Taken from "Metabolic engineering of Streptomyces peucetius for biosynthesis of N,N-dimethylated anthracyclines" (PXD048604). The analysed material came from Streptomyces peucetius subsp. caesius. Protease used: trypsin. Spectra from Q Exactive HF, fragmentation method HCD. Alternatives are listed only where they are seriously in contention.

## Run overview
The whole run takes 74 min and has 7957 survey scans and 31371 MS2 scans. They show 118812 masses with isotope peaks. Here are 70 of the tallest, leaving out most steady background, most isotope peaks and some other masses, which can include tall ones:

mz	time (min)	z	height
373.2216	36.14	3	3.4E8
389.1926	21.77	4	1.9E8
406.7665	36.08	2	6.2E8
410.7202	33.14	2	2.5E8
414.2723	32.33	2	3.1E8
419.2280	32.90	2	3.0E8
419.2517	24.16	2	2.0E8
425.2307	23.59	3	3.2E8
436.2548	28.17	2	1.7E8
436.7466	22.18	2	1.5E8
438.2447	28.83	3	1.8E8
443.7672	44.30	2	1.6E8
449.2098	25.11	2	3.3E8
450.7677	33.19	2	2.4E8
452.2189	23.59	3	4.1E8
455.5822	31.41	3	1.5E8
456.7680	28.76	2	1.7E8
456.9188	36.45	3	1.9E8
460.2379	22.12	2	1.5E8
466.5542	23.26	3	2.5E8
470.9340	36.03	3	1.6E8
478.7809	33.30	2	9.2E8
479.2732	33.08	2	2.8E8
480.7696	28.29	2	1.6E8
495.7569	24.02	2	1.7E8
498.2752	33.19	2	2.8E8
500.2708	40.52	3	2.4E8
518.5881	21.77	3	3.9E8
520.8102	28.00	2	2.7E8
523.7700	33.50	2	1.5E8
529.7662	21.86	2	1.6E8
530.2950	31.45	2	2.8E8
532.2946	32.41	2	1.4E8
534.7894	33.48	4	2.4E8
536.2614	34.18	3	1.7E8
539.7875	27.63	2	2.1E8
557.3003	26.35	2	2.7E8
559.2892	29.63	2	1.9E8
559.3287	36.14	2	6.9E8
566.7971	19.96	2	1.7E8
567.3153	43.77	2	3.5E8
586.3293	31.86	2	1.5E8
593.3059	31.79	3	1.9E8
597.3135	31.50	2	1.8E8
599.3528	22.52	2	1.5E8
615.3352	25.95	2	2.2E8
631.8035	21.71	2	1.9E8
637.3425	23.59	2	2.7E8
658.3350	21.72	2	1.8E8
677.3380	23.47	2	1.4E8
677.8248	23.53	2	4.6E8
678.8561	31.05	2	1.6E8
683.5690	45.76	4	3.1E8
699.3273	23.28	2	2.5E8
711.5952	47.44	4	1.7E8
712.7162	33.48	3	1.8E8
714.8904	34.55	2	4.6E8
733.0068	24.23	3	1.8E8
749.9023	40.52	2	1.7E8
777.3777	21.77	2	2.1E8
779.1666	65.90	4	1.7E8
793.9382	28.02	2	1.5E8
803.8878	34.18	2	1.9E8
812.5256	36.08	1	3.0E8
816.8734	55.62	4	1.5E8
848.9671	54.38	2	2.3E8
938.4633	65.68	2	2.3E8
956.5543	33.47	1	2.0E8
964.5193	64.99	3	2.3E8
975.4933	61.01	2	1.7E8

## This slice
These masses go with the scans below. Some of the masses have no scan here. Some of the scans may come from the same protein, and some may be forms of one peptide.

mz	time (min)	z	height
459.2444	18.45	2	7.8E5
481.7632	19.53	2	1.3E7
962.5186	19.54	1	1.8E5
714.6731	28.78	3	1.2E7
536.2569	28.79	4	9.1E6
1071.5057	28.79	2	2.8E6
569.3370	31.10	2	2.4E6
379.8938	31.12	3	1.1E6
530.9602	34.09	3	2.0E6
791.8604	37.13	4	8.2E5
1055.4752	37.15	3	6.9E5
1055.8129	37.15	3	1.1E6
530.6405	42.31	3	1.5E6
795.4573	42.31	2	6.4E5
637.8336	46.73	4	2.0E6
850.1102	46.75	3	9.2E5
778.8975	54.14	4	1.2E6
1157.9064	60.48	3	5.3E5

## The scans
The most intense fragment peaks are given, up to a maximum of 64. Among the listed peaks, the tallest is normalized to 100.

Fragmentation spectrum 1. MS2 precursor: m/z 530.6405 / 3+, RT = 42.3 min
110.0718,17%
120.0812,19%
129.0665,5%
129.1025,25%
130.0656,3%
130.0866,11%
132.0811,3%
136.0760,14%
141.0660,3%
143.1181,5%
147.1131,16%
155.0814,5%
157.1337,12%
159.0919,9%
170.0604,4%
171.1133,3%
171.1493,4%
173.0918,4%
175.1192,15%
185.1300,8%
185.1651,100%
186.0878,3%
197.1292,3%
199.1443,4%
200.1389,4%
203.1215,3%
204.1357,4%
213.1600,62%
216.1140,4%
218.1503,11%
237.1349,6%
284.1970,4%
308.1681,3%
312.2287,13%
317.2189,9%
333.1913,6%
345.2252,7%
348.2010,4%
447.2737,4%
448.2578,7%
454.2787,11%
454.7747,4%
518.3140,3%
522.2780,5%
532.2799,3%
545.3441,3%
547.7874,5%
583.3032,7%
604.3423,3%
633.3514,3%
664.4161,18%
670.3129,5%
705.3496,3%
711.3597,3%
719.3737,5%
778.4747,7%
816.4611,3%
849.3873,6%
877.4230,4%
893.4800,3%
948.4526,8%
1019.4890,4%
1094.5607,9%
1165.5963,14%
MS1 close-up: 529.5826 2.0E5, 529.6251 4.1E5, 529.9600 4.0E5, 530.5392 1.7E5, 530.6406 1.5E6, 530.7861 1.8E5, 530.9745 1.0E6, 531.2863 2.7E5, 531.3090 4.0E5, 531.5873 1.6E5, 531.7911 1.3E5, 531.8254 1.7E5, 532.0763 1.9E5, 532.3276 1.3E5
Peak identities:
m/z 147.11: y1
m/z 218.15: y2
m/z 317.22: y3
m/z 454.28: y4
m/z 664.42: y6
m/z 893.48: y8
m/z 1094.56: y11
m/z 547.79: y11^2
m/z 1165.60: y12
m/z 583.30: y12^2
m/z 213.16: b2
m/z 312.23: b3
m/z 129.10: y1-H2O
m/z 130.09: y1-NH3
m/z 200.14: y2-H2O
m/z 185.17: a2
m/z 129.07: internal AG
m/z 143.12: internal VA-CO
m/z 157.13: internal IA-CO
m/z 171.11: internal VA
m/z 171.15: internal VV-CO
m/z 185.13: internal IA
m/z 186.09: internal AGG
m/z 199.14: internal VV
m/z 237.13: internal HV
m/z 284.20: internal VIA
m/z 348.20: internal PLH
m/z 447.27: internal PLHV
m/z 110.07: imm. H
Putative IDs: {"LVVIAGGSDNPLHVAK": "99%"}

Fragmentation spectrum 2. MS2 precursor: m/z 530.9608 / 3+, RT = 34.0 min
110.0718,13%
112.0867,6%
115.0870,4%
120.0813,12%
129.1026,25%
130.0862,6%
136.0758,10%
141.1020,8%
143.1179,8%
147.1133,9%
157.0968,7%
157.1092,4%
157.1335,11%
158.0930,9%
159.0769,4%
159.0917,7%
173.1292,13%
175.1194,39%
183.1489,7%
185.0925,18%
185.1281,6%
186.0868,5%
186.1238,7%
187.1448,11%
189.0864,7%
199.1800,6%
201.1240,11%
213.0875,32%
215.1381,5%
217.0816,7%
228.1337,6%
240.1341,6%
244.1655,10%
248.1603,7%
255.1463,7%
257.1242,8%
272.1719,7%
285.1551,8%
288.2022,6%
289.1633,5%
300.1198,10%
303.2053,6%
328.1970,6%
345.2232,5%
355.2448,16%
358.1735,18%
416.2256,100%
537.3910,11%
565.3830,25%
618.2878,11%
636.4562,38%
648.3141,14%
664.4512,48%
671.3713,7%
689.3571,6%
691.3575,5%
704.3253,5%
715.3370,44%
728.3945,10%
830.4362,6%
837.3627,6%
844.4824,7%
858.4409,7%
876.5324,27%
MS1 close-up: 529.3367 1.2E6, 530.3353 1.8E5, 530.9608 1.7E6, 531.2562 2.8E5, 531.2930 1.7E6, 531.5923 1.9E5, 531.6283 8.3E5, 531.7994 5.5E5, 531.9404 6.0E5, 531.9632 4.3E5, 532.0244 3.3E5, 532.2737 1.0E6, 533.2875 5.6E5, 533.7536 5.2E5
Peak identities:
m/z 175.12: y1
m/z 416.23: y4
m/z 618.29: y6
m/z 715.34: y7
m/z 358.17: y7^2
m/z 355.24: b3
m/z 565.38: b5
m/z 664.45: b6
m/z 876.53: b8
m/z 157.11: y1-H2O
m/z 158.09: y1-NH3
m/z 257.12: y5-H2O^2
m/z 537.39: a5
m/z 636.46: a6
m/z 157.10: internal PS-CO
m/z 185.09: internal PS
m/z 213.09: internal PD
m/z 300.12: internal DPS
m/z 112.09: imm. R-NH3
Putative IDs: {"VVRPLVPDPSDPSGR": "99%"}

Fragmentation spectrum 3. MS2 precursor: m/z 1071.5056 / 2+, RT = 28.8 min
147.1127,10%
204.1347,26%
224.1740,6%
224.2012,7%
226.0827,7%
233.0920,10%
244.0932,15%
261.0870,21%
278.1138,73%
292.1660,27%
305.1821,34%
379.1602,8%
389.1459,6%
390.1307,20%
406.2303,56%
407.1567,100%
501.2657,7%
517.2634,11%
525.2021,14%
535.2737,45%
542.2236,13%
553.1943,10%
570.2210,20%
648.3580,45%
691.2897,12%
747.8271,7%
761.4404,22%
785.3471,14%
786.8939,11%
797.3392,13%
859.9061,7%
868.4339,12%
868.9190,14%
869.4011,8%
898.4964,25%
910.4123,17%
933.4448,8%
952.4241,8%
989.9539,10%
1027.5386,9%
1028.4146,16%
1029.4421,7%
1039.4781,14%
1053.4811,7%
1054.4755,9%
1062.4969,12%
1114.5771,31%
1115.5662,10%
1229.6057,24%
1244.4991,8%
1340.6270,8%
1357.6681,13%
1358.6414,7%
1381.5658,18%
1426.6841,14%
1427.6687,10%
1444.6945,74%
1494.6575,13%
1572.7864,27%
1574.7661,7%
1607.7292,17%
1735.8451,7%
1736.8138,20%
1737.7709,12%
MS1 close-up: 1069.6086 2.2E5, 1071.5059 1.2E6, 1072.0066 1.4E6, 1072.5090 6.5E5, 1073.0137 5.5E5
Peak identities:
m/z 147.11: y1
m/z 204.13: y2
m/z 305.18: y3
m/z 406.23: y4
m/z 535.27: y5
m/z 648.36: y6
m/z 761.44: y7
m/z 898.50: y8
m/z 1027.54: y9
m/z 1114.58: y10
m/z 1229.61: y11
m/z 1357.67: y12
m/z 1444.69: y13
m/z 1572.79: y14
m/z 786.89: y14^2
m/z 1735.85: y15
m/z 868.43: y15^2
m/z 278.11: b2
m/z 407.16: b3
m/z 570.22: b4
m/z 785.35: b6
m/z 1244.50: b10
m/z 1381.57: b11
m/z 691.29: b11^2
m/z 1494.66: b12
m/z 747.83: b12^2
m/z 1607.73: b13
m/z 517.26: y5-H2O
m/z 1340.63: y12-NH3
m/z 1426.68: y13-H2O
m/z 1427.67: y13-NH3
m/z 859.91: y15-NH3^2
m/z 261.09: b2-NH3
m/z 389.15: b3-H2O
m/z 390.13: b3-NH3
m/z 553.19: b4-NH3
m/z 910.41: b15-H2O^2
m/z 379.16: a3
m/z 542.22: a4
m/z 1062.50: precursor-H2O^2
m/z 226.08: internal NE-H2O
m/z 244.09: internal NE
m/z 292.17: internal YK
Putative IDs: {"YNEYKSQDSEHLLETTGK": "99%"}

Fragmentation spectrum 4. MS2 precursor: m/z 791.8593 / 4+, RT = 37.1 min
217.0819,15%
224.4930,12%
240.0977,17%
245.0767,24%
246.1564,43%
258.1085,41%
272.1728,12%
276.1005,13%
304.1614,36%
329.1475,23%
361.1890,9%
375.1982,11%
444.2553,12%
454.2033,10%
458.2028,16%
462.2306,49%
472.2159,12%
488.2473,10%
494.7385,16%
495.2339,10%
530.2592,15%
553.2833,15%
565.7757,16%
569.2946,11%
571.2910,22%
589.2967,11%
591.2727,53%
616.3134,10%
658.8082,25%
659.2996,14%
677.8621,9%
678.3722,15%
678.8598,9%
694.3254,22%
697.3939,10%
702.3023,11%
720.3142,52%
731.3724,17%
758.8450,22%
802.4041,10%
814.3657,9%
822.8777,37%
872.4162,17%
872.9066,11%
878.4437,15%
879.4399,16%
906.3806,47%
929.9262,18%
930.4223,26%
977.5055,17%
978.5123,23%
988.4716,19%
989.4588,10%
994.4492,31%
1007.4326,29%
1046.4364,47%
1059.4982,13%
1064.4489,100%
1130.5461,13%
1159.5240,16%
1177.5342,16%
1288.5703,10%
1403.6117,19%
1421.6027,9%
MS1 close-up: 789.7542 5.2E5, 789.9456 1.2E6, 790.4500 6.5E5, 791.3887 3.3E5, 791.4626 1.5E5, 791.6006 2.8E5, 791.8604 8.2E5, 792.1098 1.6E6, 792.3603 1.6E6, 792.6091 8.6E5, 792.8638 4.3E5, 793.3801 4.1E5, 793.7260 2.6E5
Peak identities:
m/z 246.16: y2
m/z 375.20: y3
m/z 462.23: y4
m/z 591.27: y5
m/z 720.31: y6
m/z 906.38: y8
m/z 1007.43: y9
m/z 1064.45: y10
m/z 1177.53: y11
m/z 1421.60: y13
m/z 731.37: b8
m/z 802.40: b9
m/z 988.47: b11
m/z 494.74: b11^2
m/z 1059.50: b12
m/z 530.26: b12^2
m/z 1130.55: b13
m/z 565.78: b13^2
m/z 658.81: b15^2
m/z 694.33: b16^2
m/z 758.85: b17^2
m/z 822.88: b18^2
m/z 872.42: b19^2
m/z 929.93: b20^2
m/z 994.45: b21^2
m/z 702.30: y6-H2O
m/z 1046.44: y10-H2O
m/z 1159.52: y11-H2O
m/z 1288.57: y12-H2O
m/z 814.37: b18-NH3^2
m/z 217.08: internal TD
m/z 240.10: internal EQ-H2O
m/z 245.08: internal DE
m/z 258.11: internal EQ
m/z 329.15: internal AEQ
m/z 930.42: b20^2+i
Putative IDs: {"KKSGSAGDAADAAGEAEQVDELGTDAEESEAR": "99%"}

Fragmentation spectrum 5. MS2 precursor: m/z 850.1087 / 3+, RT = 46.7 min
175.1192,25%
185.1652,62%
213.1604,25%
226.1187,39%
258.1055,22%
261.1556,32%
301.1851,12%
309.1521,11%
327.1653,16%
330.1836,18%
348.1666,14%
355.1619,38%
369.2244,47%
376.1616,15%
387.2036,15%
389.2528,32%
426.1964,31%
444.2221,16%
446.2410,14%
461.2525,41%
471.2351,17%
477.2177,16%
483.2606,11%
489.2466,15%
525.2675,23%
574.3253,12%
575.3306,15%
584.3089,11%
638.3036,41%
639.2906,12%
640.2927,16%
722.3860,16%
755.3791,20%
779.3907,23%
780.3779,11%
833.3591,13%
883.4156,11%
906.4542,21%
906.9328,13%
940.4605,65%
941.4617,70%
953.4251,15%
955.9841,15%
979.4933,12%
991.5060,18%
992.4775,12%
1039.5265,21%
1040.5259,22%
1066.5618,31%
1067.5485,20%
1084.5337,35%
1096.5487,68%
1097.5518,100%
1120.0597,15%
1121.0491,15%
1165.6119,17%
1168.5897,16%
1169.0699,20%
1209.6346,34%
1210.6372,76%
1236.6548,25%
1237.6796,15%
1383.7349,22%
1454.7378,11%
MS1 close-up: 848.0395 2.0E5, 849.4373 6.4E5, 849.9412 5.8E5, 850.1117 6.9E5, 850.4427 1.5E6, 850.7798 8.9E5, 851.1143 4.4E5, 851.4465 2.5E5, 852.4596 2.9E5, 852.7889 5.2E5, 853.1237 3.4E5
Peak identities:
m/z 261.16: y2
m/z 389.25: y3
m/z 722.39: y6
m/z 1066.56: y9
m/z 1165.61: y10
m/z 1236.65: y11
m/z 1383.73: y12
m/z 906.45: y16^2
m/z 955.98: y17^2
m/z 991.51: y18^2
m/z 1084.53: y20^2
m/z 1120.06: y21^2
m/z 1168.59: y22^2
m/z 779.39: y22^3
m/z 213.16: b2
m/z 525.27: y9-NH3^2
m/z 185.17: a2
m/z 226.12: internal PAG
m/z 355.16: internal PAGE
m/z 426.20: internal PAGEA
Putative IDs: {"VLPAGEAVDQNAFAVSKEFADKNK": "99%"}
Likely interfering peptide: GGFGGILGVGQGSQNPPR, charge 2, m/z 849.44; its peaks: y1 175.12, y3 369.22, b5 376.16, b6 489.25, y7 755.38, y9 940.46, y10 1039.53, y11 1096.55, y12 1209.63

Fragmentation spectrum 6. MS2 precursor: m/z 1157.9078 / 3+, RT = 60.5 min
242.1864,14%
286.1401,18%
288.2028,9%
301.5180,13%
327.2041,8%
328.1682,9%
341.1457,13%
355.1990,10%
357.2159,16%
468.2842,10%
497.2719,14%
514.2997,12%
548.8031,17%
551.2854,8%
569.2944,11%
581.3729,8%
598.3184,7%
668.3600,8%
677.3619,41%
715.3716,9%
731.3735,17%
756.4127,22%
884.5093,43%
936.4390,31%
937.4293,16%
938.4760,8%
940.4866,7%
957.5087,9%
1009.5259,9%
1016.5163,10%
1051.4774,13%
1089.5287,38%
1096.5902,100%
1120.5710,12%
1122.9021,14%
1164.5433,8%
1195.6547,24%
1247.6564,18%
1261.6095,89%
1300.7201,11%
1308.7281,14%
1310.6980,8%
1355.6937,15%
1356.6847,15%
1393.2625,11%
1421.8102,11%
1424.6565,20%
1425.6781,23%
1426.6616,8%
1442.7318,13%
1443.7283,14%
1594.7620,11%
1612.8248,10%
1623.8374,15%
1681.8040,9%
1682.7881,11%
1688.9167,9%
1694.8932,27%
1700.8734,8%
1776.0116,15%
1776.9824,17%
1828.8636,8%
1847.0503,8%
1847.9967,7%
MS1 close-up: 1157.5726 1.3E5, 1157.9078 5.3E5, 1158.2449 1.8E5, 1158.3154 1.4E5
Peak identities:
m/z 288.20: y2
m/z 514.30: y4
m/z 677.36: y5
m/z 936.44: y8
m/z 1051.48: y9
m/z 1164.54: y10
m/z 1261.61: y11
m/z 1424.66: y12
m/z 1594.76: y14
m/z 1681.80: y15
m/z 1828.86: y16
m/z 569.29: b6
m/z 1089.53: b11
m/z 938.48: b18^2
m/z 497.27: y4-NH3
m/z 341.15: b4-H2O
m/z 551.29: b6-H2O
m/z 1623.84: b16-H2O
m/z 286.14: internal LDG
m/z 328.17: internal PMV
Putative IDs: {"GATEPLGGYKDPKPMVFSGLYPLDGSDYPELR picked at isotope +2": "90%"}

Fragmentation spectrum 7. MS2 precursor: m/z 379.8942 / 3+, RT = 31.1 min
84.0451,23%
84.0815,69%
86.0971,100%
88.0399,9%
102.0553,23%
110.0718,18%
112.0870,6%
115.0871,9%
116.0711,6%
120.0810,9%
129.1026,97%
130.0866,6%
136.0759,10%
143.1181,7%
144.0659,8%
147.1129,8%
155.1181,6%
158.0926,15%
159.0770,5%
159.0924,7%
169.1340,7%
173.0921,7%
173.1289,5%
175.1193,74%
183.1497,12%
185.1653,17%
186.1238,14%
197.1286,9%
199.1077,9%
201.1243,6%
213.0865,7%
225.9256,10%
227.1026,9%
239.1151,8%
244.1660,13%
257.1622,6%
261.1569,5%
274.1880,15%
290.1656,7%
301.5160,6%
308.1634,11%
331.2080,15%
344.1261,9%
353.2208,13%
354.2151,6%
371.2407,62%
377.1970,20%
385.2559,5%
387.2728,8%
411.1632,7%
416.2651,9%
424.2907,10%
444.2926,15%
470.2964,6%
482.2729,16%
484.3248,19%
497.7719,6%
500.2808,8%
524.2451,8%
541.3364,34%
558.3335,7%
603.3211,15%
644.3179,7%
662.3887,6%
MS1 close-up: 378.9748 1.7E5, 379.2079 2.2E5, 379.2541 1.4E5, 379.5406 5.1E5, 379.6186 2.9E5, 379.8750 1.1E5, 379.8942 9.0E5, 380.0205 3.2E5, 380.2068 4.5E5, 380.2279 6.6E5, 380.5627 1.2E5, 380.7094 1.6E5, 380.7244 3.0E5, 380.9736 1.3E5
Peak identities:
m/z 175.12: y1
m/z 274.19: y2
m/z 371.24: y3
m/z 186.12: y3^2
m/z 500.28: y4
m/z 470.30: b4
m/z 541.34: b5
m/z 482.27: b9^2
m/z 158.09: y1-NH3
m/z 257.16: y2-NH3
m/z 354.22: y3-NH3
m/z 290.17: y5-H2O^2
m/z 169.13: b3-H2O^2
m/z 84.05: imm. E-H2O
m/z 84.08: imm. K-NH3
m/z 86.10: imm. L/I
m/z 88.04: imm. D
m/z 102.06: imm. E
m/z 112.09: imm. R-NH3
Putative IDs: {"KLLDAPEPVR": "99%"}

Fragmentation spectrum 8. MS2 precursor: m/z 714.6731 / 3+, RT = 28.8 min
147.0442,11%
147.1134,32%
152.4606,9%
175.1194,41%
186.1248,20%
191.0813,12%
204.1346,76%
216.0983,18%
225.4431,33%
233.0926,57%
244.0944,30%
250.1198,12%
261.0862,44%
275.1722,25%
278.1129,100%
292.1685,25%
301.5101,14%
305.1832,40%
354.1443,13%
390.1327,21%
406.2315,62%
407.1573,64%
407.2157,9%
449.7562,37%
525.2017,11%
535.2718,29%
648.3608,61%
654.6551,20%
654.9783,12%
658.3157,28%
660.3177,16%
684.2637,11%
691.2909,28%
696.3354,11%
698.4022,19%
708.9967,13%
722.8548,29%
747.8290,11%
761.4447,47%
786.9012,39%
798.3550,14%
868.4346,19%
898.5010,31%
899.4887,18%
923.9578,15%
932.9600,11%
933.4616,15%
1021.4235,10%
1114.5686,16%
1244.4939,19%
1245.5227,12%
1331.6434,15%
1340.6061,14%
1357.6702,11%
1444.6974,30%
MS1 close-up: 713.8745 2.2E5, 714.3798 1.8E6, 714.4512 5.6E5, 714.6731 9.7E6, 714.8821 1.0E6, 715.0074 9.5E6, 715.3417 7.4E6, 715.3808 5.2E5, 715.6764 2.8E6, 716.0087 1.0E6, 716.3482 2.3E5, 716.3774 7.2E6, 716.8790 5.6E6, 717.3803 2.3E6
The same neutral mass as scan 3, at another charge and at about the same time. Shared peaks include that scan's y6, y7, y8, y10, y12, y13, y14^2 and y15^2.
Peak identities:
m/z 147.11: y1
m/z 204.13: y2
m/z 305.18: y3
m/z 406.23: y4
m/z 535.27: y5
m/z 648.36: y6
m/z 761.44: y7
m/z 898.50: y8
m/z 449.76: y8^2
m/z 1114.57: y10
m/z 1357.67: y12
m/z 1444.70: y13
m/z 722.85: y13^2
m/z 786.90: y14^2
m/z 868.43: y15^2
m/z 932.96: y16^2
m/z 660.32: y17^3
m/z 278.11: b2
m/z 407.16: b3
m/z 1244.49: b10
m/z 691.29: b11^2
m/z 747.83: b12^2
m/z 186.12: y2-H2O
m/z 923.96: y16-H2O^2
m/z 261.09: b2-NH3
m/z 390.13: b3-NH3
m/z 250.12: a2
m/z 709.00: precursor-NH3^3
m/z 216.10: internal SQ
m/z 244.09: internal NE
m/z 292.17: internal YK
m/z 354.14: internal SEH
m/z 933.46: y16^2+i
Putative IDs: {"YNEYKSQDSEHLLETTGK": "99%"}

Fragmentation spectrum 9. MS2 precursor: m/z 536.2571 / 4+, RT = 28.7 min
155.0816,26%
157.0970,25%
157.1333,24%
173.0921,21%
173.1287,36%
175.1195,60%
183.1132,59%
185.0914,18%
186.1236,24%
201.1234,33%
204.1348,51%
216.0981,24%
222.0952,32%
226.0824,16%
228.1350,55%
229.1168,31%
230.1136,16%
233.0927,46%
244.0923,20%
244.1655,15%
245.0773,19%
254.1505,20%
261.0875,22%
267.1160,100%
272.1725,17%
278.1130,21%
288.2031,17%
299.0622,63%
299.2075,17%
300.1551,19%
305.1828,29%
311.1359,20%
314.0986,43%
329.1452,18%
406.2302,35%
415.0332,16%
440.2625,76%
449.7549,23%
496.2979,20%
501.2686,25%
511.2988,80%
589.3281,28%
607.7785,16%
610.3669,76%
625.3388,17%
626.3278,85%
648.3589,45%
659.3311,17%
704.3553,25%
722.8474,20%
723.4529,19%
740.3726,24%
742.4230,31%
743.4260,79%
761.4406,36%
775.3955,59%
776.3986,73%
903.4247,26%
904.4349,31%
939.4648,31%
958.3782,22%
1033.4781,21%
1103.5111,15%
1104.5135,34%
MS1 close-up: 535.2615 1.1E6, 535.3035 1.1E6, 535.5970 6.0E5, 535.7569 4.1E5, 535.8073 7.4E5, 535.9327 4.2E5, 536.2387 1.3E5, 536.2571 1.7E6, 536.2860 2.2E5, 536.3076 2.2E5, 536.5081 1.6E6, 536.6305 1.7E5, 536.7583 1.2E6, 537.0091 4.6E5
Same neutral mass as scan 8, in a different charge state and at about the same time. The peaks in common include scan 8's b2, y2, y3, y4, y6, y7, y8^2 and y13^2.
Peak identities:
m/z 204.13: y2
m/z 305.18: y3
m/z 406.23: y4
m/z 648.36: y6
m/z 761.44: y7
m/z 449.75: y8^2
m/z 722.85: y13^2
m/z 278.11: b2
m/z 186.12: y2-H2O
m/z 743.43: y7-H2O
m/z 261.09: b2-NH3
Putative IDs: {"YNEYKSQDSEHLLETTGK": "90%"}

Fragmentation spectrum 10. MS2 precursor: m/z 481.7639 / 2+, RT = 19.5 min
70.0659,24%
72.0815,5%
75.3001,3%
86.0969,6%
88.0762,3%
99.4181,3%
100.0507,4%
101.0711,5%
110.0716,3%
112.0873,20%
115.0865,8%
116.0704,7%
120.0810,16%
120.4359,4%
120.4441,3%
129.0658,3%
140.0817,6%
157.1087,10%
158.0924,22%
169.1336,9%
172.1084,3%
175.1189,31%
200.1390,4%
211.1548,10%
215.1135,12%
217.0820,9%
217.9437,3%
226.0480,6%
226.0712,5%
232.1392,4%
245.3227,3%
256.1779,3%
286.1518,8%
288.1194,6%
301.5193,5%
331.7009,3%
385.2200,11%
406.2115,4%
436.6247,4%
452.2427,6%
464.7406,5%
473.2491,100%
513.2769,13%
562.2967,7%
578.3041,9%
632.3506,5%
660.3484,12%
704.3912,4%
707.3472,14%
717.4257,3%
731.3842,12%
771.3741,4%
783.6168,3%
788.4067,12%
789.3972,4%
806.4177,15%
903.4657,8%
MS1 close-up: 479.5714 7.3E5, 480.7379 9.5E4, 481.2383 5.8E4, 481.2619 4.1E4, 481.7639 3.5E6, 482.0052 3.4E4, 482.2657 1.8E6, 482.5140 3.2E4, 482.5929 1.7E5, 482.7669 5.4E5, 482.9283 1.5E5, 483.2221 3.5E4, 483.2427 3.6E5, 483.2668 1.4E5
Peak identities:
m/z 175.12: y1
m/z 232.14: y2
m/z 578.30: y5
m/z 707.35: y6
m/z 806.42: y7
m/z 256.18: b2
m/z 385.22: b3
m/z 513.28: b4
m/z 660.35: b5
m/z 731.38: b6
m/z 788.41: b7
m/z 157.11: y1-H2O
m/z 158.09: y1-NH3
m/z 215.11: y2-NH3
m/z 286.15: y3-NH3
m/z 789.40: y7-NH3
m/z 771.37: b7-NH3
m/z 632.35: a5
m/z 473.25: precursor-NH3^2
m/z 129.07: internal AG
m/z 72.08: imm. V
m/z 101.07: imm. Q
m/z 112.09: imm. R-NH3
m/z 120.08: imm. F
Putative IDs: {"RVEQFAGR": "99%"}

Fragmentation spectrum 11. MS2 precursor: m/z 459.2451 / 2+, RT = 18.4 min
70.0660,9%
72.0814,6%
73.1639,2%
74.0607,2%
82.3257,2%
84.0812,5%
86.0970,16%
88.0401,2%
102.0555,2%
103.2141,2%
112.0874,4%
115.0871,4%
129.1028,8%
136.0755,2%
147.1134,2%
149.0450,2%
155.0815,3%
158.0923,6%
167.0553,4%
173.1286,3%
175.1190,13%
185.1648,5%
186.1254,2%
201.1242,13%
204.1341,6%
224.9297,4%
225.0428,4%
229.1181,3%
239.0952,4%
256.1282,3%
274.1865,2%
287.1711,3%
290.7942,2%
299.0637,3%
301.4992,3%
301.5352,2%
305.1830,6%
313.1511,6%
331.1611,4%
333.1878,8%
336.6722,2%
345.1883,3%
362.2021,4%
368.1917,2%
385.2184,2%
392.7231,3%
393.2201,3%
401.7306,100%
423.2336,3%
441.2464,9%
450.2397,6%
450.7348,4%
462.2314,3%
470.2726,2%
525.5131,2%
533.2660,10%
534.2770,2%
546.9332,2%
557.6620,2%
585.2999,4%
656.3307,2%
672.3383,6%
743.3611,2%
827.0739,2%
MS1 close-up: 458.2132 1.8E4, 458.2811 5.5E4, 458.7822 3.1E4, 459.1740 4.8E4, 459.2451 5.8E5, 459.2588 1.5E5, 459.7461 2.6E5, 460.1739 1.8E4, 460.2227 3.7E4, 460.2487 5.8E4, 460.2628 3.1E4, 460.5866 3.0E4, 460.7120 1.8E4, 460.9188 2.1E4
Peak identities:
m/z 175.12: y1
m/z 333.19: y3
m/z 462.23: y4
m/z 533.27: y5
m/z 345.19: y6^2
m/z 401.73: y7^2
m/z 229.12: b2
m/z 385.22: b3
m/z 585.30: b5
m/z 656.33: b6
m/z 743.36: b7
m/z 158.09: y1-NH3
m/z 672.34: y6-NH3
m/z 336.67: y6-NH3^2
m/z 392.72: y7-H2O^2
m/z 393.22: y7-NH3^2
m/z 368.19: b3-NH3
m/z 88.04: a1
m/z 201.12: a2
m/z 450.24: precursor-H2O^2
m/z 450.73: precursor-NH3^2
m/z 470.27: internal LRAE
m/z 86.10: imm. L/I
m/z 102.06: imm. E
m/z 112.09: imm. R-NH3
Putative IDs: {"DLRAEASR": "99%"}

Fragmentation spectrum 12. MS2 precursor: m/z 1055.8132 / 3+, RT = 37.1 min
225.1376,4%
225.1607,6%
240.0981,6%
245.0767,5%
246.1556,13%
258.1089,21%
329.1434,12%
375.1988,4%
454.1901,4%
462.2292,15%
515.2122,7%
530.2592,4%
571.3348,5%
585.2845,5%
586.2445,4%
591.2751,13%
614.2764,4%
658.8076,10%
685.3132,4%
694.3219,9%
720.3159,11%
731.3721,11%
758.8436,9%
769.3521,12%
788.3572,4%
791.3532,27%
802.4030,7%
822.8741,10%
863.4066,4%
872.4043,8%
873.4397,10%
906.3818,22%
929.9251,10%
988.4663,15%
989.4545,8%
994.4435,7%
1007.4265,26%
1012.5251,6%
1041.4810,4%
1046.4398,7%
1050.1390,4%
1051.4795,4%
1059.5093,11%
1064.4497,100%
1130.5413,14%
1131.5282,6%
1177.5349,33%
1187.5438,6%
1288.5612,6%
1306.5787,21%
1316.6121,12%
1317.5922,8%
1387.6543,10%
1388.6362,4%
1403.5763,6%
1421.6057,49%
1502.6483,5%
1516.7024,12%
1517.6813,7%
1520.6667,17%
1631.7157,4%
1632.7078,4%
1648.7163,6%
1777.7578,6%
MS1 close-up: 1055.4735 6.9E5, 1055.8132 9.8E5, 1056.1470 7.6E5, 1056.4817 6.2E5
Peak identities:
m/z 246.16: y2
m/z 375.20: y3
m/z 462.23: y4
m/z 591.28: y5
m/z 720.32: y6
m/z 791.35: y7
m/z 906.38: y8
m/z 1007.43: y9
m/z 1064.45: y10
m/z 1177.53: y11
m/z 1306.58: y12
m/z 1421.61: y13
m/z 1520.67: y14
m/z 1648.72: y15
m/z 1777.76: y16
m/z 731.37: b8
m/z 802.40: b9
m/z 873.44: b10
m/z 988.47: b11
m/z 1059.51: b12
m/z 530.26: b12^2
m/z 1130.54: b13
m/z 1187.54: b14
m/z 1316.61: b15
m/z 658.81: b15^2
m/z 1387.65: b16
m/z 694.32: b16^2
m/z 1516.70: b17
m/z 758.84: b17^2
m/z 822.87: b18^2
m/z 872.40: b19^2
m/z 929.93: b20^2
m/z 994.44: b21^2
m/z 1046.44: y10-H2O
m/z 1288.56: y12-H2O
m/z 1403.58: y13-H2O
m/z 1502.65: y14-H2O
m/z 1631.72: y15-NH3
m/z 1041.48: b12-H2O
m/z 585.28: b14-H2O^2
m/z 685.31: b16-H2O^2
m/z 863.41: b19-H2O^2
m/z 240.10: internal EQ-H2O
m/z 245.08: internal DE
m/z 258.11: internal EQ
m/z 329.14: internal AEQ
m/z 1632.71: y15-NH3+i
Putative IDs: {"KKSGSAGDAADAAGEAEQVDELGTDAEESEAR picked at isotope +1": "99%"}

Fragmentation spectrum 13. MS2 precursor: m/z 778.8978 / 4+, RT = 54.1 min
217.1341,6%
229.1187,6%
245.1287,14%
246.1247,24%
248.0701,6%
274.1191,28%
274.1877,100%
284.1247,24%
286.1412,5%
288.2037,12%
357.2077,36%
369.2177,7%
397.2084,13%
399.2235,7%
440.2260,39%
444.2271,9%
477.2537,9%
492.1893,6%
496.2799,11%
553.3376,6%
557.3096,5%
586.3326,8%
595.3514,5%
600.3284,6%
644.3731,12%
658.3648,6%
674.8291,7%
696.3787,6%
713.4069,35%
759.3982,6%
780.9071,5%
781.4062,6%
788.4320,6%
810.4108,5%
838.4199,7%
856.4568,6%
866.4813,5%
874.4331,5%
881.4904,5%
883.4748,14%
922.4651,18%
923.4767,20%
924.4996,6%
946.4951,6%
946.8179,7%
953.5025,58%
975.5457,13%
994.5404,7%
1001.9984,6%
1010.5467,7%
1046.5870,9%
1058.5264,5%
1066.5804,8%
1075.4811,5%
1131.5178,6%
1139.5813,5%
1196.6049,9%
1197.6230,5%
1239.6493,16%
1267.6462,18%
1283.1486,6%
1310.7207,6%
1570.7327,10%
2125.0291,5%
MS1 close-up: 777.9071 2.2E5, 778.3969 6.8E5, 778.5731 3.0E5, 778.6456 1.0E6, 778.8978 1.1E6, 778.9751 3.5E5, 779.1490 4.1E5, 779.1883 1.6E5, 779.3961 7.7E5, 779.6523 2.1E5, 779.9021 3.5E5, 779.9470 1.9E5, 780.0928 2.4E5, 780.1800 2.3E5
Peak identities:
m/z 274.19: y2
m/z 713.41: y6
m/z 357.21: y6^2
m/z 674.83: y11^2
m/z 780.91: y13^2
m/z 838.42: y14^2
m/z 922.47: y16^2
m/z 946.50: y26^3
m/z 274.12: b2
m/z 444.23: b4
m/z 600.33: b5
m/z 1010.55: b9
m/z 1139.58: b10
m/z 1196.60: b11
m/z 1267.65: b12
m/z 696.38: y6-NH3
m/z 246.12: a2
m/z 1239.65: a12
m/z 229.12: internal DL
m/z 284.12: internal PAD
m/z 286.14: internal ADV
m/z 397.21: internal PADL
m/z 399.22: internal ADLV
m/z 440.23: internal DPRA
m/z 496.28: internal PADLV
m/z 781.41: y13^2+i
Putative IDs: {"SWLGRPALEEGAPADLVVYEEDPRADVR picked at isotope +2": "90%"}

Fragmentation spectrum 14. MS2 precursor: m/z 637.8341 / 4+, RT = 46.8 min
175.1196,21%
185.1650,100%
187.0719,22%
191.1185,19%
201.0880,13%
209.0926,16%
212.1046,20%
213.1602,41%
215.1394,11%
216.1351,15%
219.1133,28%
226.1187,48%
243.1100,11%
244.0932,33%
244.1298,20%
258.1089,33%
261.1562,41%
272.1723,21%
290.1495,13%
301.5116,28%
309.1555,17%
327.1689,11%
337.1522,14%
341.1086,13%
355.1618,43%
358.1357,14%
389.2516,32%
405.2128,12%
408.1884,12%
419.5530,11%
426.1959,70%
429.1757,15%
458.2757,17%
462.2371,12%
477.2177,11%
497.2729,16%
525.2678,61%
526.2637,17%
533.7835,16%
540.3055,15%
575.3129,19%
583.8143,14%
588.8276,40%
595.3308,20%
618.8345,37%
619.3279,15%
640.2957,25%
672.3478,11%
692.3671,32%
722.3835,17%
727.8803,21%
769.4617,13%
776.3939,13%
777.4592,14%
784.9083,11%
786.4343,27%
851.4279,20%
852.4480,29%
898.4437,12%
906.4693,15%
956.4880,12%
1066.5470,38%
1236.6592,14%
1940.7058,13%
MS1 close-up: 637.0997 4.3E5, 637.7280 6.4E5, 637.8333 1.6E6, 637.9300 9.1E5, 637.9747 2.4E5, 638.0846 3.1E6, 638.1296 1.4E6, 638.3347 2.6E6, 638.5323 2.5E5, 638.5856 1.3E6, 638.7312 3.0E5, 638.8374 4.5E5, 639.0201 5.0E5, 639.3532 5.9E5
Same neutral mass as scan 5, in a different charge state and at about the same time. Shared peaks include that scan's b2, y2, y3, y6, y9 and y11.
Peak identities:
m/z 261.16: y2
m/z 389.25: y3
m/z 575.31: y5
m/z 722.38: y6
m/z 851.43: y7
m/z 1066.55: y9
m/z 533.78: y9^2
m/z 1236.66: y11
m/z 618.83: y11^2
m/z 692.37: y12^2
m/z 727.88: y13^2
m/z 784.91: y14^2
m/z 213.16: b2
m/z 852.45: b9
m/z 244.13: y2-NH3
m/z 525.27: y9-NH3^2
m/z 776.39: y14-NH3^2
m/z 185.17: a2
m/z 226.12: internal PAG
m/z 258.11: internal AGE
m/z 290.15: internal AFA
m/z 355.16: internal PAGE
m/z 358.14: internal DQN
m/z 405.21: internal KEF
m/z 426.20: internal PAGEA
m/z 429.18: internal DQNA
m/z 462.24: internal FADK
Putative IDs: {"VLPAGEAVDQNAFAVSKEFADKNK": "99%"}

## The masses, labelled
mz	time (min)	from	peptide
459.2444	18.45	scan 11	DLRAEASR
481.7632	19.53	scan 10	RVEQFAGR
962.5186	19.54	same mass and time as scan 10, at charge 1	RVEQFAGR
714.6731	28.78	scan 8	YNEYKSQDSEHLLETTGK
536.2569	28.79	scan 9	YNEYKSQDSEHLLETTGK
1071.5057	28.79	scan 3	YNEYKSQDSEHLLETTGK
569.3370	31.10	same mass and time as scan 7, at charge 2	KLLDAPEPVR
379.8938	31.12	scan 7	KLLDAPEPVR
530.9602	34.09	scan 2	VVRPLVPDPSDPSGR
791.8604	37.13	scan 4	KKSGSAGDAADAAGEAEQVDELGTDAEESEAR
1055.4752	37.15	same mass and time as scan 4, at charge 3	KKSGSAGDAADAAGEAEQVDELGTDAEESEAR
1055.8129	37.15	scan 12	KKSGSAGDAADAAGEAEQVDELGTDAEESEAR picked at isotope +1
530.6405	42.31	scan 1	LVVIAGGSDNPLHVAK
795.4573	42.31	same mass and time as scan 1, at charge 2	LVVIAGGSDNPLHVAK
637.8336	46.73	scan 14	VLPAGEAVDQNAFAVSKEFADKNK
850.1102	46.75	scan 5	VLPAGEAVDQNAFAVSKEFADKNK
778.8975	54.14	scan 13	SWLGRPALEEGAPADLVVYEEDPRADVR picked at isotope +2
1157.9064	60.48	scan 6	GATEPLGGYKDPKPMVFSGLYPLDGSDYPELR picked at isotope +2